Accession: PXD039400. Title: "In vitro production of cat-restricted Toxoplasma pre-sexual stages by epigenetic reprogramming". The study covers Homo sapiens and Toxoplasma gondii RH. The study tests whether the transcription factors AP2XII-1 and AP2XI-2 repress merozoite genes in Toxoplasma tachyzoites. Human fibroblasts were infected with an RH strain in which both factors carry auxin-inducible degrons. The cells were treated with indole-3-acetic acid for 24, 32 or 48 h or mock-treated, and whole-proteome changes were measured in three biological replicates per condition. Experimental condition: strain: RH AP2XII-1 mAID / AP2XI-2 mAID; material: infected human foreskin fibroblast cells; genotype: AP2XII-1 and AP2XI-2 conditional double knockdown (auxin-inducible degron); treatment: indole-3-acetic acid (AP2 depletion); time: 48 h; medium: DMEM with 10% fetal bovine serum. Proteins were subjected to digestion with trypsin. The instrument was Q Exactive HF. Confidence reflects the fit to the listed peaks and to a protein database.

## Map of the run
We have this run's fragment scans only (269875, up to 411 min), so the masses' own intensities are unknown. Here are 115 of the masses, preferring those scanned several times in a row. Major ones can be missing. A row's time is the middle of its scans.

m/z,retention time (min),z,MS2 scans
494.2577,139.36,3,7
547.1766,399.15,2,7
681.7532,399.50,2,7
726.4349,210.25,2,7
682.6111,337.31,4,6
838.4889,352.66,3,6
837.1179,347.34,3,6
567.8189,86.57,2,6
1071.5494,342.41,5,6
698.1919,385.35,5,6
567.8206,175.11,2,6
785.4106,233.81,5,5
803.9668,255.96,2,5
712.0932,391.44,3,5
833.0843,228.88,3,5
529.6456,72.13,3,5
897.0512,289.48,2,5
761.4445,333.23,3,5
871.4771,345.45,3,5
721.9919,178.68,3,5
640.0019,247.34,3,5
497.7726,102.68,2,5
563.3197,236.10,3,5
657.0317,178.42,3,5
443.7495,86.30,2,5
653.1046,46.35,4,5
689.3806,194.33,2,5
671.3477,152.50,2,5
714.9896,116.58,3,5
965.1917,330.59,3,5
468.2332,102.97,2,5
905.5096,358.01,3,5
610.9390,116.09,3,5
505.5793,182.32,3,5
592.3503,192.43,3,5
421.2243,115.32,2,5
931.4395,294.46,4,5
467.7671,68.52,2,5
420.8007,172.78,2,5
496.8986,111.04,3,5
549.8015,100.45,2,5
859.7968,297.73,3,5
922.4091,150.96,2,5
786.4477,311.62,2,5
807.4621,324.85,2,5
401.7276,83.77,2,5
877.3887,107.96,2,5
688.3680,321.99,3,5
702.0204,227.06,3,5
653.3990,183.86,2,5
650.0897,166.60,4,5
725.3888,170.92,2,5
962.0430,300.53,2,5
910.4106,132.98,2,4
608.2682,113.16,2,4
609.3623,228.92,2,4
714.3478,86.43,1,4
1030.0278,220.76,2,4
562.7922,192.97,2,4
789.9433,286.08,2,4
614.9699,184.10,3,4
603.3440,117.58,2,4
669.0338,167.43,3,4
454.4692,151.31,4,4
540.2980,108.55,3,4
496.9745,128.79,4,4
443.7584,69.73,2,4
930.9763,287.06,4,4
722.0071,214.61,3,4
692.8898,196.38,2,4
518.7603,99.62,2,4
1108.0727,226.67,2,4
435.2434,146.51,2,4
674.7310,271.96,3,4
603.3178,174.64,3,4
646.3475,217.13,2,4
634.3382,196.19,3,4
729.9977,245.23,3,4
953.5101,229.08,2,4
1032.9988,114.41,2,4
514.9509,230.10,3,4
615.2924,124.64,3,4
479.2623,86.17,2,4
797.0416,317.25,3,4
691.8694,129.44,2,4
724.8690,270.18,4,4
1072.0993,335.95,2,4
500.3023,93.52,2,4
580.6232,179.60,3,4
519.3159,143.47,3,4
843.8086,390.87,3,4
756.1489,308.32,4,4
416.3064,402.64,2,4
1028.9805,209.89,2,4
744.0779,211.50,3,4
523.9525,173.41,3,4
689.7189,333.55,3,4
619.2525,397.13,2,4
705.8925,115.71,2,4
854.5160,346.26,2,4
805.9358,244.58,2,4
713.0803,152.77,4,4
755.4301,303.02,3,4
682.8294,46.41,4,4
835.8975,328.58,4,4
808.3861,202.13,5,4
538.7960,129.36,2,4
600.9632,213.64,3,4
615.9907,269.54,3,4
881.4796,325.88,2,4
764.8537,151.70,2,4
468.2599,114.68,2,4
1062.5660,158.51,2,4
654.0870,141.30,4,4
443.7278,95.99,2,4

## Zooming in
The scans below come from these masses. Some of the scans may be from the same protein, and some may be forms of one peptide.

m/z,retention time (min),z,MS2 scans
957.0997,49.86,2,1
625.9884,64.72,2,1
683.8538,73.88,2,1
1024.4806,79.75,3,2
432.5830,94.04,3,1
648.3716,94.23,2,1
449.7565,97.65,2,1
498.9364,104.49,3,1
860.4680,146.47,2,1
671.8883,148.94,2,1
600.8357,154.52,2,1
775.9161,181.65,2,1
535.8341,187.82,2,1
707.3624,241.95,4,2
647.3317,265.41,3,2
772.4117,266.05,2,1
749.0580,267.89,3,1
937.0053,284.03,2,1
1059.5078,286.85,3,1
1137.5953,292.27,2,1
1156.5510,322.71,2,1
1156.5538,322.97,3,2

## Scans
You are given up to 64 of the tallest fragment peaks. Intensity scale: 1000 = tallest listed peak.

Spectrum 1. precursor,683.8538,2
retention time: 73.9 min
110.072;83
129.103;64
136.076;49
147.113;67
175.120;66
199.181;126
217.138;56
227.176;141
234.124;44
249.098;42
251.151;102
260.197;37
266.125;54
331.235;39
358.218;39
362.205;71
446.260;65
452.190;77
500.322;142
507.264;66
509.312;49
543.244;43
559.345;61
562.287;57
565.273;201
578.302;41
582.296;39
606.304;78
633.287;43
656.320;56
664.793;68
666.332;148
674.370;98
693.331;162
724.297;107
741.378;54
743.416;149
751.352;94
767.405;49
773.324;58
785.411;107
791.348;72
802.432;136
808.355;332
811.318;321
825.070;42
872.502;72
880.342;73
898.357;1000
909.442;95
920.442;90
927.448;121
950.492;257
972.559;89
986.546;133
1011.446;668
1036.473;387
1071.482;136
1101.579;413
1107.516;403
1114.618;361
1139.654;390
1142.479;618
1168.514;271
Labelled peaks:
110.072	imm H
129.103	y1-18
147.113	y1
249.098	b2-17
260.197	y2
266.125	b2
331.235	y3
446.260	y4
452.190	b4
559.345	y5
565.273	b5
674.370	y6
693.331	b6
785.411	y7-17
802.432	y7
808.355	b7
986.546	y9
1036.473	b9
1101.579	y10
1107.516	b10
Putative peptide: HQDALQDIDAIK, 99%
Looks chimeric with: LLMLSSC[Carbamidomethyl]SDGSAK (2+), giving b2 227.176, b3 358.218, y4 362.205, y7 724.297, y9 898.357, y10 1011.446, y11 1142.479

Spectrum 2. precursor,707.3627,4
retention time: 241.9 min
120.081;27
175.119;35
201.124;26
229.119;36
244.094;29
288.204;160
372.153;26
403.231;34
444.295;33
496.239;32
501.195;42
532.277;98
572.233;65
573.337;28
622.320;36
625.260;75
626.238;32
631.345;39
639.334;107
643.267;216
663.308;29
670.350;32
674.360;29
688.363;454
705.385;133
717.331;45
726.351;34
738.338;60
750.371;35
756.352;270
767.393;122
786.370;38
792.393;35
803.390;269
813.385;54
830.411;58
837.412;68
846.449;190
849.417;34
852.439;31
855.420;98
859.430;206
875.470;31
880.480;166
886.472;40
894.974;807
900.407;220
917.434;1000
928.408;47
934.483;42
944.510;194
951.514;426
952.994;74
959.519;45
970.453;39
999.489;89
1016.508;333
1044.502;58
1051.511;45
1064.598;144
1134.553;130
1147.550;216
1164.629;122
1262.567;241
Labelled peaks:
175.119	y1
639.334	y5
750.371	y6-17
767.393	y6
875.470	y15^2
880.480	y7
934.483	y8-17
951.514	y8
1064.598	y9
Putative peptide: ATVEDLGDYLHNTGYLIALQNHVNR, 90%

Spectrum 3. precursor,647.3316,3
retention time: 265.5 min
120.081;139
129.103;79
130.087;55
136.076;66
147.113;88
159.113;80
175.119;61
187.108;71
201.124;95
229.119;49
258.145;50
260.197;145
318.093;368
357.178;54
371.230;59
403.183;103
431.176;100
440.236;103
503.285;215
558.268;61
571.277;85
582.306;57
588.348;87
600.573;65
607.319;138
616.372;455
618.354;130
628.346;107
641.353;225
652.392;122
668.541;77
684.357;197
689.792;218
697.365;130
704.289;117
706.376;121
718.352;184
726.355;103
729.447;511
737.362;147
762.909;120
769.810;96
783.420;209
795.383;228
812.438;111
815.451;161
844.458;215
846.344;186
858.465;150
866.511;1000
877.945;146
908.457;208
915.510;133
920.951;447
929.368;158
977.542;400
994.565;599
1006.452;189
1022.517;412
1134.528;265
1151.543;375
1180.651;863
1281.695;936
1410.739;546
Labelled peaks:
129.103	y1-18
130.087	y1-17
147.113	y1
159.113	a2
187.108	b2
201.124	int. DI-28
229.119	int. DI
260.197	y2
318.093	int. SDD
357.178	int. LNE
371.230	y3-18
431.176	int. SDDI
503.285	y4
616.372	y5
641.353	y10^2
697.365	y11-17^2
729.447	y6
866.511	y7
920.951	y15^2
977.542	y8-17
994.565	y8
1180.651	y9
1281.695	y10
1410.739	y11
Putative peptide: VSDDIETWQHLLNEIK, 99%

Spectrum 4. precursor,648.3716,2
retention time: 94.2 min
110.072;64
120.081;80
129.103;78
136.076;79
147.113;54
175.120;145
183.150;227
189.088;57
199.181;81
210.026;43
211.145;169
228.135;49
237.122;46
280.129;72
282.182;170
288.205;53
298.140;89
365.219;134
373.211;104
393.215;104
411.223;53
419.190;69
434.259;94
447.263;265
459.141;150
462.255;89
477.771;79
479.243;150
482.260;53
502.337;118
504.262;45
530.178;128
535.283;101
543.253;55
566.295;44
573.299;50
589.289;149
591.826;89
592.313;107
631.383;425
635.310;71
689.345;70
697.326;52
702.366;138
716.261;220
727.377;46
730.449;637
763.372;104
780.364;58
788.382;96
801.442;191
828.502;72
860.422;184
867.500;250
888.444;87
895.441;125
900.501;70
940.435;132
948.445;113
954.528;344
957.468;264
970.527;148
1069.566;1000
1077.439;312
Labelled peaks:
110.072	imm H
175.120	y1
199.181	a2
288.205	y2
411.223	b4-18
434.259	y7^2
477.771	y8^2
502.337	y4
535.283	y9^2
566.295	b5
591.826	y10^2
631.383	y5
730.449	y6
867.500	y7
895.441	b8
954.528	y8
1069.566	y9
Putative peptide: LLDSHVETILR, 99%

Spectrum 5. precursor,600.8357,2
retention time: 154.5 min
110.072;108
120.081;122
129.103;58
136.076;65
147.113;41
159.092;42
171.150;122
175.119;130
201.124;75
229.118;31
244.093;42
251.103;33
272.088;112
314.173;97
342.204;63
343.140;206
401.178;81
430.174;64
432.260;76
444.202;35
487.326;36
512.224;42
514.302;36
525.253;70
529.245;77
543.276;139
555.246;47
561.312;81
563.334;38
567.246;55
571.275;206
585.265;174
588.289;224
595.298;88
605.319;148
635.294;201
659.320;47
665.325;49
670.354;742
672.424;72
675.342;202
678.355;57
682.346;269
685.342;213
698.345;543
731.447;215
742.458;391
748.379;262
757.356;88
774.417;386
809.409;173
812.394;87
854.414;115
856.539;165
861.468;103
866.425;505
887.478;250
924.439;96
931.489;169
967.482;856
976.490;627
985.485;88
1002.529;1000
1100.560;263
Labelled peaks:
129.103	y1-18
147.113	y1
159.092	imm W
171.150	a2
314.173	b3
432.260	y3
561.312	y4
675.342	y5
774.417	y6
1002.529	y8
Putative peptide: VVDIVNEWVK, 99%

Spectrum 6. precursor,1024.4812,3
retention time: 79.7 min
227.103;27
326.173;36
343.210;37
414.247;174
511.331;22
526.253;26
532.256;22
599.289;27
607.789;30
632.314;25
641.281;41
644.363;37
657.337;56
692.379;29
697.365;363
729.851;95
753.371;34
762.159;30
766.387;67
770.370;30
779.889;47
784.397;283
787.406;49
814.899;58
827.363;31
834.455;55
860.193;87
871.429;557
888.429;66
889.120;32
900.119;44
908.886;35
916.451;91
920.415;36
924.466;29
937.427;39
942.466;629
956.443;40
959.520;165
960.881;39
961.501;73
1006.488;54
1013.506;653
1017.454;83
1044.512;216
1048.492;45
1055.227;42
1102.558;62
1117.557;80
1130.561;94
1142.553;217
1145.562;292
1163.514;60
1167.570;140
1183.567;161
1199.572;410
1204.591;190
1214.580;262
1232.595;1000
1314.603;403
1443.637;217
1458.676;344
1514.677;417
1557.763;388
Labelled peaks:
227.103	int. PE
326.173	int. PEV
343.210	y3
414.247	y4
526.253	int. PEVAE
607.789	b11-18^2
641.281	int. PEVAED
697.365	y7
729.851	b13^2
766.387	y8-18
784.397	y8
787.406	b7
814.899	b15^2
871.429	y9
916.451	b8
920.415	y19^2
924.466	y10-18
942.466	y10
956.443	b18-18^2
1013.506	y11
1044.512	b9
1142.553	y12
1145.562	b10
1199.572	y13
1204.591	a11
1214.580	b11-18
1232.595	b11
1314.603	y14
1443.637	y15
1458.676	b13
1514.677	y16
1557.763	b14
Putative peptide: RPGFSLEEQTSPEVAEDGEAASSPADAPAR, 99%

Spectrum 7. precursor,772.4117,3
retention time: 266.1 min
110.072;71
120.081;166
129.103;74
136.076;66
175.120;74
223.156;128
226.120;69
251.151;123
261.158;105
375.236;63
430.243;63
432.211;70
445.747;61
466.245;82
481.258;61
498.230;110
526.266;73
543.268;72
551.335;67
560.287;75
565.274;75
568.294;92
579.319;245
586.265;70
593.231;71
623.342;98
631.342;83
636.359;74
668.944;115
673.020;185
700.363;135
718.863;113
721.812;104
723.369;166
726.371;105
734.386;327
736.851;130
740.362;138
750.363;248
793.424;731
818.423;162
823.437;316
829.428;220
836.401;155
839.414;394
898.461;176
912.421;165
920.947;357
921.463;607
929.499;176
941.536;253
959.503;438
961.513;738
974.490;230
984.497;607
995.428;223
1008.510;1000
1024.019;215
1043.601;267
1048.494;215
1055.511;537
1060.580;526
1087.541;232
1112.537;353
Labelled peaks:
110.072	imm H
120.081	imm F
129.103	y1-18
136.076	imm Y
223.156	a2
251.151	b2
261.158	y2
445.747	b8^2
466.245	b4
481.258	b9^2
551.335	a5
579.319	b5
734.386	y6-17
793.424	b7
818.423	y14^2
920.947	b16^2
959.503	y8
961.513	b9
1060.580	b10
Putative peptide: HLSQLVDPAVFFHAYDVINK selected as M+2, 99%

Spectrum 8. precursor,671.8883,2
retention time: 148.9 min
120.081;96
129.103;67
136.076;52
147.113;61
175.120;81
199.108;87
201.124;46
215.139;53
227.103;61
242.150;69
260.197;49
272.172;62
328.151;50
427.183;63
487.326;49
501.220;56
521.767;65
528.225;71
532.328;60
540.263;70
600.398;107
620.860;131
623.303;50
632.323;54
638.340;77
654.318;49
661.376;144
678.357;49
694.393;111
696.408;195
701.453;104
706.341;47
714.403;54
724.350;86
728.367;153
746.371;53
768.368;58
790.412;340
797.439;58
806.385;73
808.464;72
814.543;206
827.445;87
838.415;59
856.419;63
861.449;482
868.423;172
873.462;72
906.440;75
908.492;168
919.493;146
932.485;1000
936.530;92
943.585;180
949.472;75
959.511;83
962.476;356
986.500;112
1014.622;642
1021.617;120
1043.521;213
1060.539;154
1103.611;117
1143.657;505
Labelled peaks:
129.103	y1-18
147.113	y1
199.108	b2
260.197	y2
328.151	b3
427.183	int. PEAE
487.326	y4
528.225	b5
540.263	int. PEAEL
600.398	y5
620.860	y11^2
623.303	b6-18
701.453	y6
724.350	b7-18
814.543	y7
943.585	y8
1014.622	y9
1143.657	y10
Putative peptide: TPEAELTLQVLK selected as M+1, 99%

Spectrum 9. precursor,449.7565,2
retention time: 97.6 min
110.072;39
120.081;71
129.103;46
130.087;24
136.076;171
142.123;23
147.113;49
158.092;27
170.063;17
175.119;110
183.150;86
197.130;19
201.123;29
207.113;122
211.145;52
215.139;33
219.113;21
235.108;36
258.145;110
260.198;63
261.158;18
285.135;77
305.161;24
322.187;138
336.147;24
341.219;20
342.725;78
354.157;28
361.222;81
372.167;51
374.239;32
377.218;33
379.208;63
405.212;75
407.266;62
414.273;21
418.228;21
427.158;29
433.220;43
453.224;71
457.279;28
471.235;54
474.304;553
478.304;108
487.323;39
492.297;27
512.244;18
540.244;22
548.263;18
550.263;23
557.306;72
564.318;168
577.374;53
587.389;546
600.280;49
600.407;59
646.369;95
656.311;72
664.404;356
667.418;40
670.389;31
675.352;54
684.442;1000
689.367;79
Labelled peaks:
120.081	imm F
129.103	y1-18
130.087	y1-17
136.076	imm Y
147.113	y1
207.113	a2
235.108	b2
260.198	y2
407.266	y3
478.304	y4
577.374	y5
664.404	y6
Putative peptide: AYSVAFLK, 99%

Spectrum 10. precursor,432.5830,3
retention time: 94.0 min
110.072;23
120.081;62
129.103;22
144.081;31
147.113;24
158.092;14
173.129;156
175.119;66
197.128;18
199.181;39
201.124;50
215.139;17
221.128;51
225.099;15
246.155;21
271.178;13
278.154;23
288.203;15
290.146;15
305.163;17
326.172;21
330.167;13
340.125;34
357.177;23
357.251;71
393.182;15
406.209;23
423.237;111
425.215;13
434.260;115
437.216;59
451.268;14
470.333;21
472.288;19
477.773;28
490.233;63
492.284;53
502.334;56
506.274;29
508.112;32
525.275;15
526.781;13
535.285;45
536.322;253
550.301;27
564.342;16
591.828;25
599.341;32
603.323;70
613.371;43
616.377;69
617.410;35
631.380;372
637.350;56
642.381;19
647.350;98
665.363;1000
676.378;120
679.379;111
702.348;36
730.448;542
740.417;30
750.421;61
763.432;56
The same neutral mass as scan 4, in a different charge state and at about the same time. Recurring here: scan 4's y2, y4, y5, y6, y7^2, y8^2, y9^2 and y10^2.
Labelled peaks:
110.072	imm H
158.092	y1-17
175.119	y1
197.128	int. TI-18
199.181	a2
215.139	int. TI
225.099	int. SH
271.178	y2-17
288.203	y2
330.167	int. VET
340.125	int. DSH
434.260	y7^2
477.773	y8^2
502.334	y4
535.285	y9^2
591.828	y10^2
613.371	y5-18
631.380	y5
647.350	b6-18
665.363	b6
730.448	y6
Putative peptide: LLDSHVETILR, 99%

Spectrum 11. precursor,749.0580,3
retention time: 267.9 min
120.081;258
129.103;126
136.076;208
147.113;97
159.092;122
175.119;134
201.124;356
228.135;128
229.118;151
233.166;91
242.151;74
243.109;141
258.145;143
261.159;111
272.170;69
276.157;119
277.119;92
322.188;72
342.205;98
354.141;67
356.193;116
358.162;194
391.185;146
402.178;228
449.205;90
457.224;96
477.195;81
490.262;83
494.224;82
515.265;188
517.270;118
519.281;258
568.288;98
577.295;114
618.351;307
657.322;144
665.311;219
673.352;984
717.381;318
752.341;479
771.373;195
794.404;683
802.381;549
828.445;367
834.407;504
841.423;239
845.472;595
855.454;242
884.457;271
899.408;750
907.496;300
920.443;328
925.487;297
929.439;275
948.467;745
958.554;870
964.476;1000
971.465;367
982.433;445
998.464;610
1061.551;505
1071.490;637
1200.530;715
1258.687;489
Labelled peaks:
120.081	imm F
129.103	y1-18
147.113	y1
159.092	imm W
228.135	b2
258.145	y2-18
276.157	y2
356.193	b3
391.185	y3
519.281	y4
618.351	y5
673.352	y16^3
828.445	y7-17
841.423	b7-17
845.472	y7
958.554	y8
1258.687	y10
Putative peptide: LNQNQLFENWLQVVKDEK, 99%

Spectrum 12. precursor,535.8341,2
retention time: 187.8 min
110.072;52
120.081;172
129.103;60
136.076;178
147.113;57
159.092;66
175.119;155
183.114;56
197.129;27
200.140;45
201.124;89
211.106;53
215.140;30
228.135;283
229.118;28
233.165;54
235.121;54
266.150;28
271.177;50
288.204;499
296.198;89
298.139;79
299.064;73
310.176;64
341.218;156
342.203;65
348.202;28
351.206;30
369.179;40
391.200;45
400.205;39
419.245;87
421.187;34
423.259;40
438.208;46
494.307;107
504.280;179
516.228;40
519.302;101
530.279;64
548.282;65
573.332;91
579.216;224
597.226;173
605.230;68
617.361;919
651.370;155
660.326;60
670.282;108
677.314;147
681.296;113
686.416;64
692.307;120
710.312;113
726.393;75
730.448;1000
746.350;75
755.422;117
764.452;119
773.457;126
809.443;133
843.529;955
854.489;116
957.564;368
Labelled peaks:
175.119	y1
197.129	int. IT-18
200.140	a2
201.124	int. DL-28
211.106	b2-17
215.140	int. IT
228.135	b2
229.118	int. DL
271.177	y2-17
288.204	y2
341.218	b3
504.280	y4
617.361	y5
730.448	y6
843.529	y7
957.564	y8
Putative peptide: LNLLITDLR, 99%

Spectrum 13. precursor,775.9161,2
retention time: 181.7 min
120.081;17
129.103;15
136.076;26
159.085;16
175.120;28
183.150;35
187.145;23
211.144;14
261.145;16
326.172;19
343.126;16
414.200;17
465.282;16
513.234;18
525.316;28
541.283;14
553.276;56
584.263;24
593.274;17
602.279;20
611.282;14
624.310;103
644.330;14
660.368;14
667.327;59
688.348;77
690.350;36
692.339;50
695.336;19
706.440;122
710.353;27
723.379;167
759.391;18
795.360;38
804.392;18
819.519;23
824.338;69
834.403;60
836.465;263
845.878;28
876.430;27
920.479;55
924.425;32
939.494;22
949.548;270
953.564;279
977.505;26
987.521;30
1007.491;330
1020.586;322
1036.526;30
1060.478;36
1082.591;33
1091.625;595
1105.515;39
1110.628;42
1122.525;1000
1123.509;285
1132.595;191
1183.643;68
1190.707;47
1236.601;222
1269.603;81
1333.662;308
Labelled peaks:
136.076	imm Y
175.120	y1
343.126	b4-18
513.234	b6-18
553.276	y4
584.263	b7-18
602.279	b7
624.310	y5
723.379	y6
836.465	y7
949.548	y8
1020.586	y9
1091.625	y10
Putative peptide: SGESVAALLVASYQR, 99%

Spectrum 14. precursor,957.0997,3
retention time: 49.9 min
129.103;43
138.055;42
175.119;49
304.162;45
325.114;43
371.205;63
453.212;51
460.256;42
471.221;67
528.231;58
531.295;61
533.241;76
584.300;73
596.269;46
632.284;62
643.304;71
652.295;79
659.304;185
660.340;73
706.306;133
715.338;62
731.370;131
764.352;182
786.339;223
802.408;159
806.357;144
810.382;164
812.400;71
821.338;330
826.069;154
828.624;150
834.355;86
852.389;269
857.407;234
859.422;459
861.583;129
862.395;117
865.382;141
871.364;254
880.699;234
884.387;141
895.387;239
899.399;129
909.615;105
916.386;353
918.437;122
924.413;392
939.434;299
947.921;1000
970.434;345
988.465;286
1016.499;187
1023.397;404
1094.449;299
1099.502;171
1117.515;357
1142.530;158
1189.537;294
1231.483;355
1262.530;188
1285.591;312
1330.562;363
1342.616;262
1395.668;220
Labelled peaks:
129.103	y1-18
371.205	y3-18
460.256	y4
531.295	y5
643.304	y13^2
660.340	y6
715.338	y15^2
731.370	y7
802.408	y8
859.422	y9
899.399	y20-18^2
988.465	y10
1099.502	y11-18
1117.515	y11
1262.530	b15-18
1285.591	y13
1342.616	y14
Putative peptide: ETEGPGPGGAQAGNGSASGPAEEGAAEAAQNK selected as M+2, 80%; alternatively ETEGPGPGGAQAGN[Deamidated]GSASGPAEEGAAEAAQNK selected as M+1, 10%

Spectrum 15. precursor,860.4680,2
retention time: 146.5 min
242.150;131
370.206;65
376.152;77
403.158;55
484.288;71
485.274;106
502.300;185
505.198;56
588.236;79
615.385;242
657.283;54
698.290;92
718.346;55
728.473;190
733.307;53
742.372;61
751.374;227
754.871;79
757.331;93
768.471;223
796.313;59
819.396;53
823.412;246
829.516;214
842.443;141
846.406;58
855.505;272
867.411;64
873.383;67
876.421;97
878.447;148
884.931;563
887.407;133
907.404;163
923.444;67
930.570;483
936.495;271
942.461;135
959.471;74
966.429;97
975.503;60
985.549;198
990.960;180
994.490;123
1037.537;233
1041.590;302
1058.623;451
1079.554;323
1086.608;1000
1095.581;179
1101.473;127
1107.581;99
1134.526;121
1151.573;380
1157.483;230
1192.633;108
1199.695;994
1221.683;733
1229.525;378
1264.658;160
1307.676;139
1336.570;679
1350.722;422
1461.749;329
Labelled peaks:
242.150	b3
370.206	b4
484.288	y4-18
485.274	y4-17
502.300	y4
615.385	y5
728.473	y6
829.516	y7
930.570	y8
1041.590	y9-17
1058.623	y9
1221.683	y10
1350.722	y11
1461.749	y12-17
Putative peptide: GAIQEYQTTLLQQVK, 99%

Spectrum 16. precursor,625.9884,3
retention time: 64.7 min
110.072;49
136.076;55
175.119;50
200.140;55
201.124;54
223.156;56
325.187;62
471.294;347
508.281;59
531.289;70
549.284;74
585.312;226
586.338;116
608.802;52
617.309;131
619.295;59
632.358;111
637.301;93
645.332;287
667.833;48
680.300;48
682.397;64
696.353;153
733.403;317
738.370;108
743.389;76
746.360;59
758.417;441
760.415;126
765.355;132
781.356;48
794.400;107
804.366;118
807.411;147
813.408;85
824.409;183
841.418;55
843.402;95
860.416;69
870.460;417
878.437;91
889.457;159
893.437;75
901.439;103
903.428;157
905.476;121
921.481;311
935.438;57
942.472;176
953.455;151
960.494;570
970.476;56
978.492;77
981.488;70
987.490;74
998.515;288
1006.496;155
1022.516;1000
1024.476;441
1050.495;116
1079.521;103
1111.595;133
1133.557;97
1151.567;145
Labelled peaks:
110.072	imm H
175.119	y1
223.156	a2
325.187	int. NIP
586.338	y5
619.295	b5-18
637.301	b5
733.403	y6
746.360	b12^2
765.355	b6
813.408	y13^2
860.416	b7-18
870.460	y7
878.437	b7
981.488	y8-17
998.515	y8
1006.496	b8
1111.595	y9
Putative peptide: HIEEQQLQHFSNIPR, 99%
Looks chimeric with: VETYLNENLR (2+), giving y4 531.289, y5 645.332, y6 758.417, y7 921.481, y9 1151.567

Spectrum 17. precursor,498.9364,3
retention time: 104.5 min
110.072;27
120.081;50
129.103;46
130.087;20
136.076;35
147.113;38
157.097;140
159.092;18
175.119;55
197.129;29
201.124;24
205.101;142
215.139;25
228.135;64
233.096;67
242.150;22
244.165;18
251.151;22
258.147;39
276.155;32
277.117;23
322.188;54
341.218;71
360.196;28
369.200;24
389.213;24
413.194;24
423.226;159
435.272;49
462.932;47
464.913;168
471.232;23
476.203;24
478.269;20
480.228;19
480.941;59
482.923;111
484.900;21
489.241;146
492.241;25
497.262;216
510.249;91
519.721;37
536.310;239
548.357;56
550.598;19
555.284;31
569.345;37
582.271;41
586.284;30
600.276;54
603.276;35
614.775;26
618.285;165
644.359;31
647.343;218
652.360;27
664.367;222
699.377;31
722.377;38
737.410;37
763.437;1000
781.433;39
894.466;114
Labelled peaks:
110.072	imm H
175.119	y1
251.151	b2
322.188	b3
360.196	y3
435.272	b4
471.232	y4-18
489.241	y4
548.357	b5
600.276	y5-18
618.285	y5
Putative peptide: LHALLTDLEEQGR, 90%
Looks chimeric with: TMVQLFEK (2+), giving y1 147.113, b2 233.096, y2 276.155, y3 423.226, y4 536.310, y5 664.367, y6 763.437

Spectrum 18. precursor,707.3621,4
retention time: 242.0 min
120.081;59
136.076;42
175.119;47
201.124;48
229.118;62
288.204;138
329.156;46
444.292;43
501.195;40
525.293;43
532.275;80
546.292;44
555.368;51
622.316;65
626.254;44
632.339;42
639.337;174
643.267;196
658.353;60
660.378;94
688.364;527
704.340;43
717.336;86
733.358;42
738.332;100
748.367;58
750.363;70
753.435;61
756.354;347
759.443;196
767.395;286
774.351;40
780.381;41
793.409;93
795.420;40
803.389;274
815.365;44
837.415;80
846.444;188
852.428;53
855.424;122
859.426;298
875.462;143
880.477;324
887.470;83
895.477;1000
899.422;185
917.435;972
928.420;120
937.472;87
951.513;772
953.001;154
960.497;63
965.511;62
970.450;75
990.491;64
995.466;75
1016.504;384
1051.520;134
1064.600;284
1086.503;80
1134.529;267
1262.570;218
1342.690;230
Same precursor as scan 2 and at about the same time. Recurring here: scan 2's y1, y5, y6, y7, y8, y9 and y15^2.
Labelled peaks:
136.076	imm Y
175.119	y1
525.293	y4
639.337	y5
750.363	y6-17
767.395	y6
852.428	y22^3
875.462	y15^2
880.477	y7
951.513	y8
1064.600	y9
Putative peptide: ATVEDLGDYLHNTGYLIALQNHVNR, 90%

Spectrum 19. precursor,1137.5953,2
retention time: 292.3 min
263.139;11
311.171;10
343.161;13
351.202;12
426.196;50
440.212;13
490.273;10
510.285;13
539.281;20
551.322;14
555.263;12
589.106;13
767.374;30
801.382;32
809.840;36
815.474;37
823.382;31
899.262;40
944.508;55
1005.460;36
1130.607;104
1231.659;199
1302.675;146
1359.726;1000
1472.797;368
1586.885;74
Labelled peaks:
311.171	int. PVN
343.161	int. NDL
426.196	int. PVND
539.281	int. PVNDL
555.263	b5-18
801.382	b7
815.474	y7
944.508	y8
1130.607	y10
1231.659	y11
1359.726	y13
1472.797	y14
Putative peptide: DFPVNDLLGATSVEQLTQAVR selected as M+1, 90%

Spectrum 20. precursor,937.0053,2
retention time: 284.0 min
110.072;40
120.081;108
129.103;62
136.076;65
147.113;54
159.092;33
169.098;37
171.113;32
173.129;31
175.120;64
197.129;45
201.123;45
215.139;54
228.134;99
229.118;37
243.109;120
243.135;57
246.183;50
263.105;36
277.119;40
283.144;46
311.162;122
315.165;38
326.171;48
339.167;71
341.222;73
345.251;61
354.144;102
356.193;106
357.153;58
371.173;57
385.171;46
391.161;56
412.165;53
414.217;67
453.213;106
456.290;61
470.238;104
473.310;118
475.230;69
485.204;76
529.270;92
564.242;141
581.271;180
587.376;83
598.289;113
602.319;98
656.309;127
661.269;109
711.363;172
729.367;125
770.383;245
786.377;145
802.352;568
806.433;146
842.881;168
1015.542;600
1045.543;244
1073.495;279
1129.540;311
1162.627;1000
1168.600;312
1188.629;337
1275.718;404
Against scan 11, the neutral mass is about 372.16 Da lighter. The peaks in common include scan 11's b2, b3 and y1. Shifted by that mass: that scan's y7 to 473.310 (y4 here).
Labelled peaks:
120.081	imm F
129.103	y1-18
147.113	y1
159.092	imm W
228.134	b2
246.183	y2
339.167	b3-17
341.222	int. LQV
345.251	y3
356.193	b3
357.153	int. NQN
391.161	int. FEN
414.217	int. NWL
453.213	b4-17
456.290	y4-17
470.238	b4
473.310	y4
581.271	b5-17
598.289	b5
1162.627	y9
1275.718	y10
Putative peptide: LNQNQLFENWLQVVK, 99%

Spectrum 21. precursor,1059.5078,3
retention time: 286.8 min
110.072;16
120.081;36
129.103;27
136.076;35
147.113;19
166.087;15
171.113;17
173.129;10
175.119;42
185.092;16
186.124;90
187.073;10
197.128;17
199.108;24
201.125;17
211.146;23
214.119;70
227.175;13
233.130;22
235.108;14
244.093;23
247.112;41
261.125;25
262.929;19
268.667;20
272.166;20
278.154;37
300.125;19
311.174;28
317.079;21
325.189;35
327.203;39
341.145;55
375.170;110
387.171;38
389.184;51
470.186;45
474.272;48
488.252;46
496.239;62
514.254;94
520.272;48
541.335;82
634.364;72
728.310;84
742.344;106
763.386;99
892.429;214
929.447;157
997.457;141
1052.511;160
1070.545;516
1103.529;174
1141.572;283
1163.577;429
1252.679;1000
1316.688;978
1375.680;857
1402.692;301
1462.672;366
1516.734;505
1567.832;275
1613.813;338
Labelled peaks:
120.081	imm F
129.103	y1-18
147.113	y1
186.124	a2
214.119	b2
244.093	int. AGD
261.125	y2-17
278.154	y2
327.203	b3
341.145	int. PAGD
375.170	y3-18
470.186	int. PAGDE
488.252	int. IKDM
634.364	y5
1375.680	y12
Putative peptide: NVLGLDDLPAGDEEQFSPDSLAEEIKDMK selected as M+1, 90%

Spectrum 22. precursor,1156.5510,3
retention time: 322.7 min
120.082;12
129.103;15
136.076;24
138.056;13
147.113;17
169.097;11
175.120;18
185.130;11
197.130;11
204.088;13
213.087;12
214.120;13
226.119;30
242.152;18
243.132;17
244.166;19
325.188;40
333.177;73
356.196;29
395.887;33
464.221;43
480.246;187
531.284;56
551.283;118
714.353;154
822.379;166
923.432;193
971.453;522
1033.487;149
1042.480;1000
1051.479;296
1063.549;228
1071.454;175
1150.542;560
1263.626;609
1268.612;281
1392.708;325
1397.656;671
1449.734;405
Labelled peaks:
120.082	imm F
129.103	y1-18
136.076	imm Y
147.113	y1
185.130	int. LA
226.119	int. PQ
242.152	int. QL
243.132	int. LE
333.177	y3
356.196	int. QLN
480.246	y4
551.283	y5
714.353	y6
822.379	b8
923.432	b9
971.453	y8
1033.487	b10-18
1042.480	y9
1051.479	b10
1150.542	b11
1263.626	b12
1397.656	y12
Putative peptide: SDVSPQHATQVLEGYESQLNQLAEQYAFGEK selected as M+1, 65%; alternatively SDVSPQHATQVLEGYESQ[Deamidated]LNQLAEQYAFGEK, 15%; alternatively SDVSPQHATQVLEGYESQLN[Deamidated]QLAEQYAFGEK, 5%

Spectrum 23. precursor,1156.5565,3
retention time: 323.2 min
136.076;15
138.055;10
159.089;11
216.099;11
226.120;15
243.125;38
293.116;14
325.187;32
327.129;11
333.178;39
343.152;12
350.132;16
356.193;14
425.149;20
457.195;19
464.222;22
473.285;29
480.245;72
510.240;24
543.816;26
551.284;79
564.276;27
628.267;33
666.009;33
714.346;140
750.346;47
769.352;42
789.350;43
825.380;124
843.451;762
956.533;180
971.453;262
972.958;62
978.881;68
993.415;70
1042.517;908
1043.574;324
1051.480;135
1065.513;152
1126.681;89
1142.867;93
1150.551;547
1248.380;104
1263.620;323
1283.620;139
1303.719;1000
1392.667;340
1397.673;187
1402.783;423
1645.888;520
Labelled peaks:
136.076	imm Y
333.178	y3
350.132	int. EGY
356.193	int. QLN
480.245	y4
551.284	y5
714.346	y6
825.380	y7-17
971.453	y8
1051.480	b10
1150.551	b11
1263.620	b12
1283.620	y11
1392.667	b13
1397.673	y12
Putative peptide: SDVSPQHATQVLEGYESQLNQLAEQYAFGEK selected as M+1, 90%

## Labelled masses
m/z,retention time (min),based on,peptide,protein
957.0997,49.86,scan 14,ETEGPGPGGAQAGNGSASGPAEEGAAEAAQNK selected as M+2 (uncertain),"Dynein heavy chain, cytoplasmic (A0A125YWN6)"
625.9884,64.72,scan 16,HIEEQQLQHFSNIPR,"Dynein heavy chain, cytoplasmic (A0A125YWN6)"
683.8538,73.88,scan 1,HQDALQDIDAIK,"Dynein heavy chain, cytoplasmic (A0A125YWN6)"
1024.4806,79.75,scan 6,RPGFSLEEQTSPEVAEDGEAASSPADAPAR,"Dynein heavy chain, cytoplasmic (A0A125YWN6)"
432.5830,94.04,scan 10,LLDSHVETILR,"Dynein heavy chain, cytoplasmic (A0A125YWN6)"
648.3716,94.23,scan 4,LLDSHVETILR,"Dynein heavy chain, cytoplasmic (A0A125YWN6)"
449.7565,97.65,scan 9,AYSVAFLK,"Dynein heavy chain, cytoplasmic (A0A125YWN6)"
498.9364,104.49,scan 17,LHALLTDLEEQGR,"Dynein heavy chain, cytoplasmic (A0A125YWN6)"
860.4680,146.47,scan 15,GAIQEYQTTLLQQVK,"Dynein heavy chain, cytoplasmic (A0A125YWN6)"
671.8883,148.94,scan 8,TPEAELTLQVLK selected as M+1,"Dynein heavy chain, cytoplasmic (A0A125YWN6)"
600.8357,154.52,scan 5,VVDIVNEWVK,"Dynein heavy chain, cytoplasmic (A0A125YWN6)"
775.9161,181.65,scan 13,SGESVAALLVASYQR,"Dynein heavy chain, cytoplasmic (A0A125YWN6)"
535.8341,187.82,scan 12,LNLLITDLR,"Dynein heavy chain, cytoplasmic (A0A125YWN6)"
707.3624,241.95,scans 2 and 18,ATVEDLGDYLHNTGYLIALQNHVNR,"Dynein heavy chain, cytoplasmic (A0A125YWN6)"
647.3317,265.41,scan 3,VSDDIETWQHLLNEIK,"Dynein heavy chain, cytoplasmic (A0A125YWN6)"
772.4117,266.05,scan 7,HLSQLVDPAVFFHAYDVINK selected as M+2,"Dynein heavy chain, cytoplasmic (A0A125YWN6)"
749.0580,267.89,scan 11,LNQNQLFENWLQVVKDEK,"Dynein heavy chain, cytoplasmic (A0A125YWN6)"
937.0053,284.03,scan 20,LNQNQLFENWLQVVK,"Dynein heavy chain, cytoplasmic (A0A125YWN6)"
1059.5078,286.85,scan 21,NVLGLDDLPAGDEEQFSPDSLAEEIKDMK selected as M+1,"Dynein heavy chain, cytoplasmic (A0A125YWN6)"
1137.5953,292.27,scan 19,DFPVNDLLGATSVEQLTQAVR selected as M+1,"Dynein heavy chain, cytoplasmic (A0A125YWN6)"
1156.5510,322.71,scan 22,SDVSPQHATQVLEGYESQLNQLAEQYAFGEK selected as M+1 (uncertain),"Dynein heavy chain, cytoplasmic (A0A125YWN6)"
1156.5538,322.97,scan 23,SDVSPQHATQVLEGYESQLNQLAEQYAFGEK selected as M+1,"Dynein heavy chain, cytoplasmic (A0A125YWN6)"

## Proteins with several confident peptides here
- Scans 1, 2, 3, 4, 5, 6, 7, 8, 9, 10, 11, 12, 13, 14, 15, 16, 17, 18, 19, 20, 21, 22 and 23: 20 peptides of Dynein heavy chain, cytoplasmic (TGVEG_294550, A0A125YWN6, Toxoplasma gondii). These scans cover residues 109-146, 192-223, 278-302, 345-356, 389-409, 625-639, 719-736, 833-847, 891-902, 923-937, 941-951, 954-963, 1062-1081, 1111-1126, 1185-1197, 1344-1374, 1377-1405 and 1471-1479 of its 4974 residues.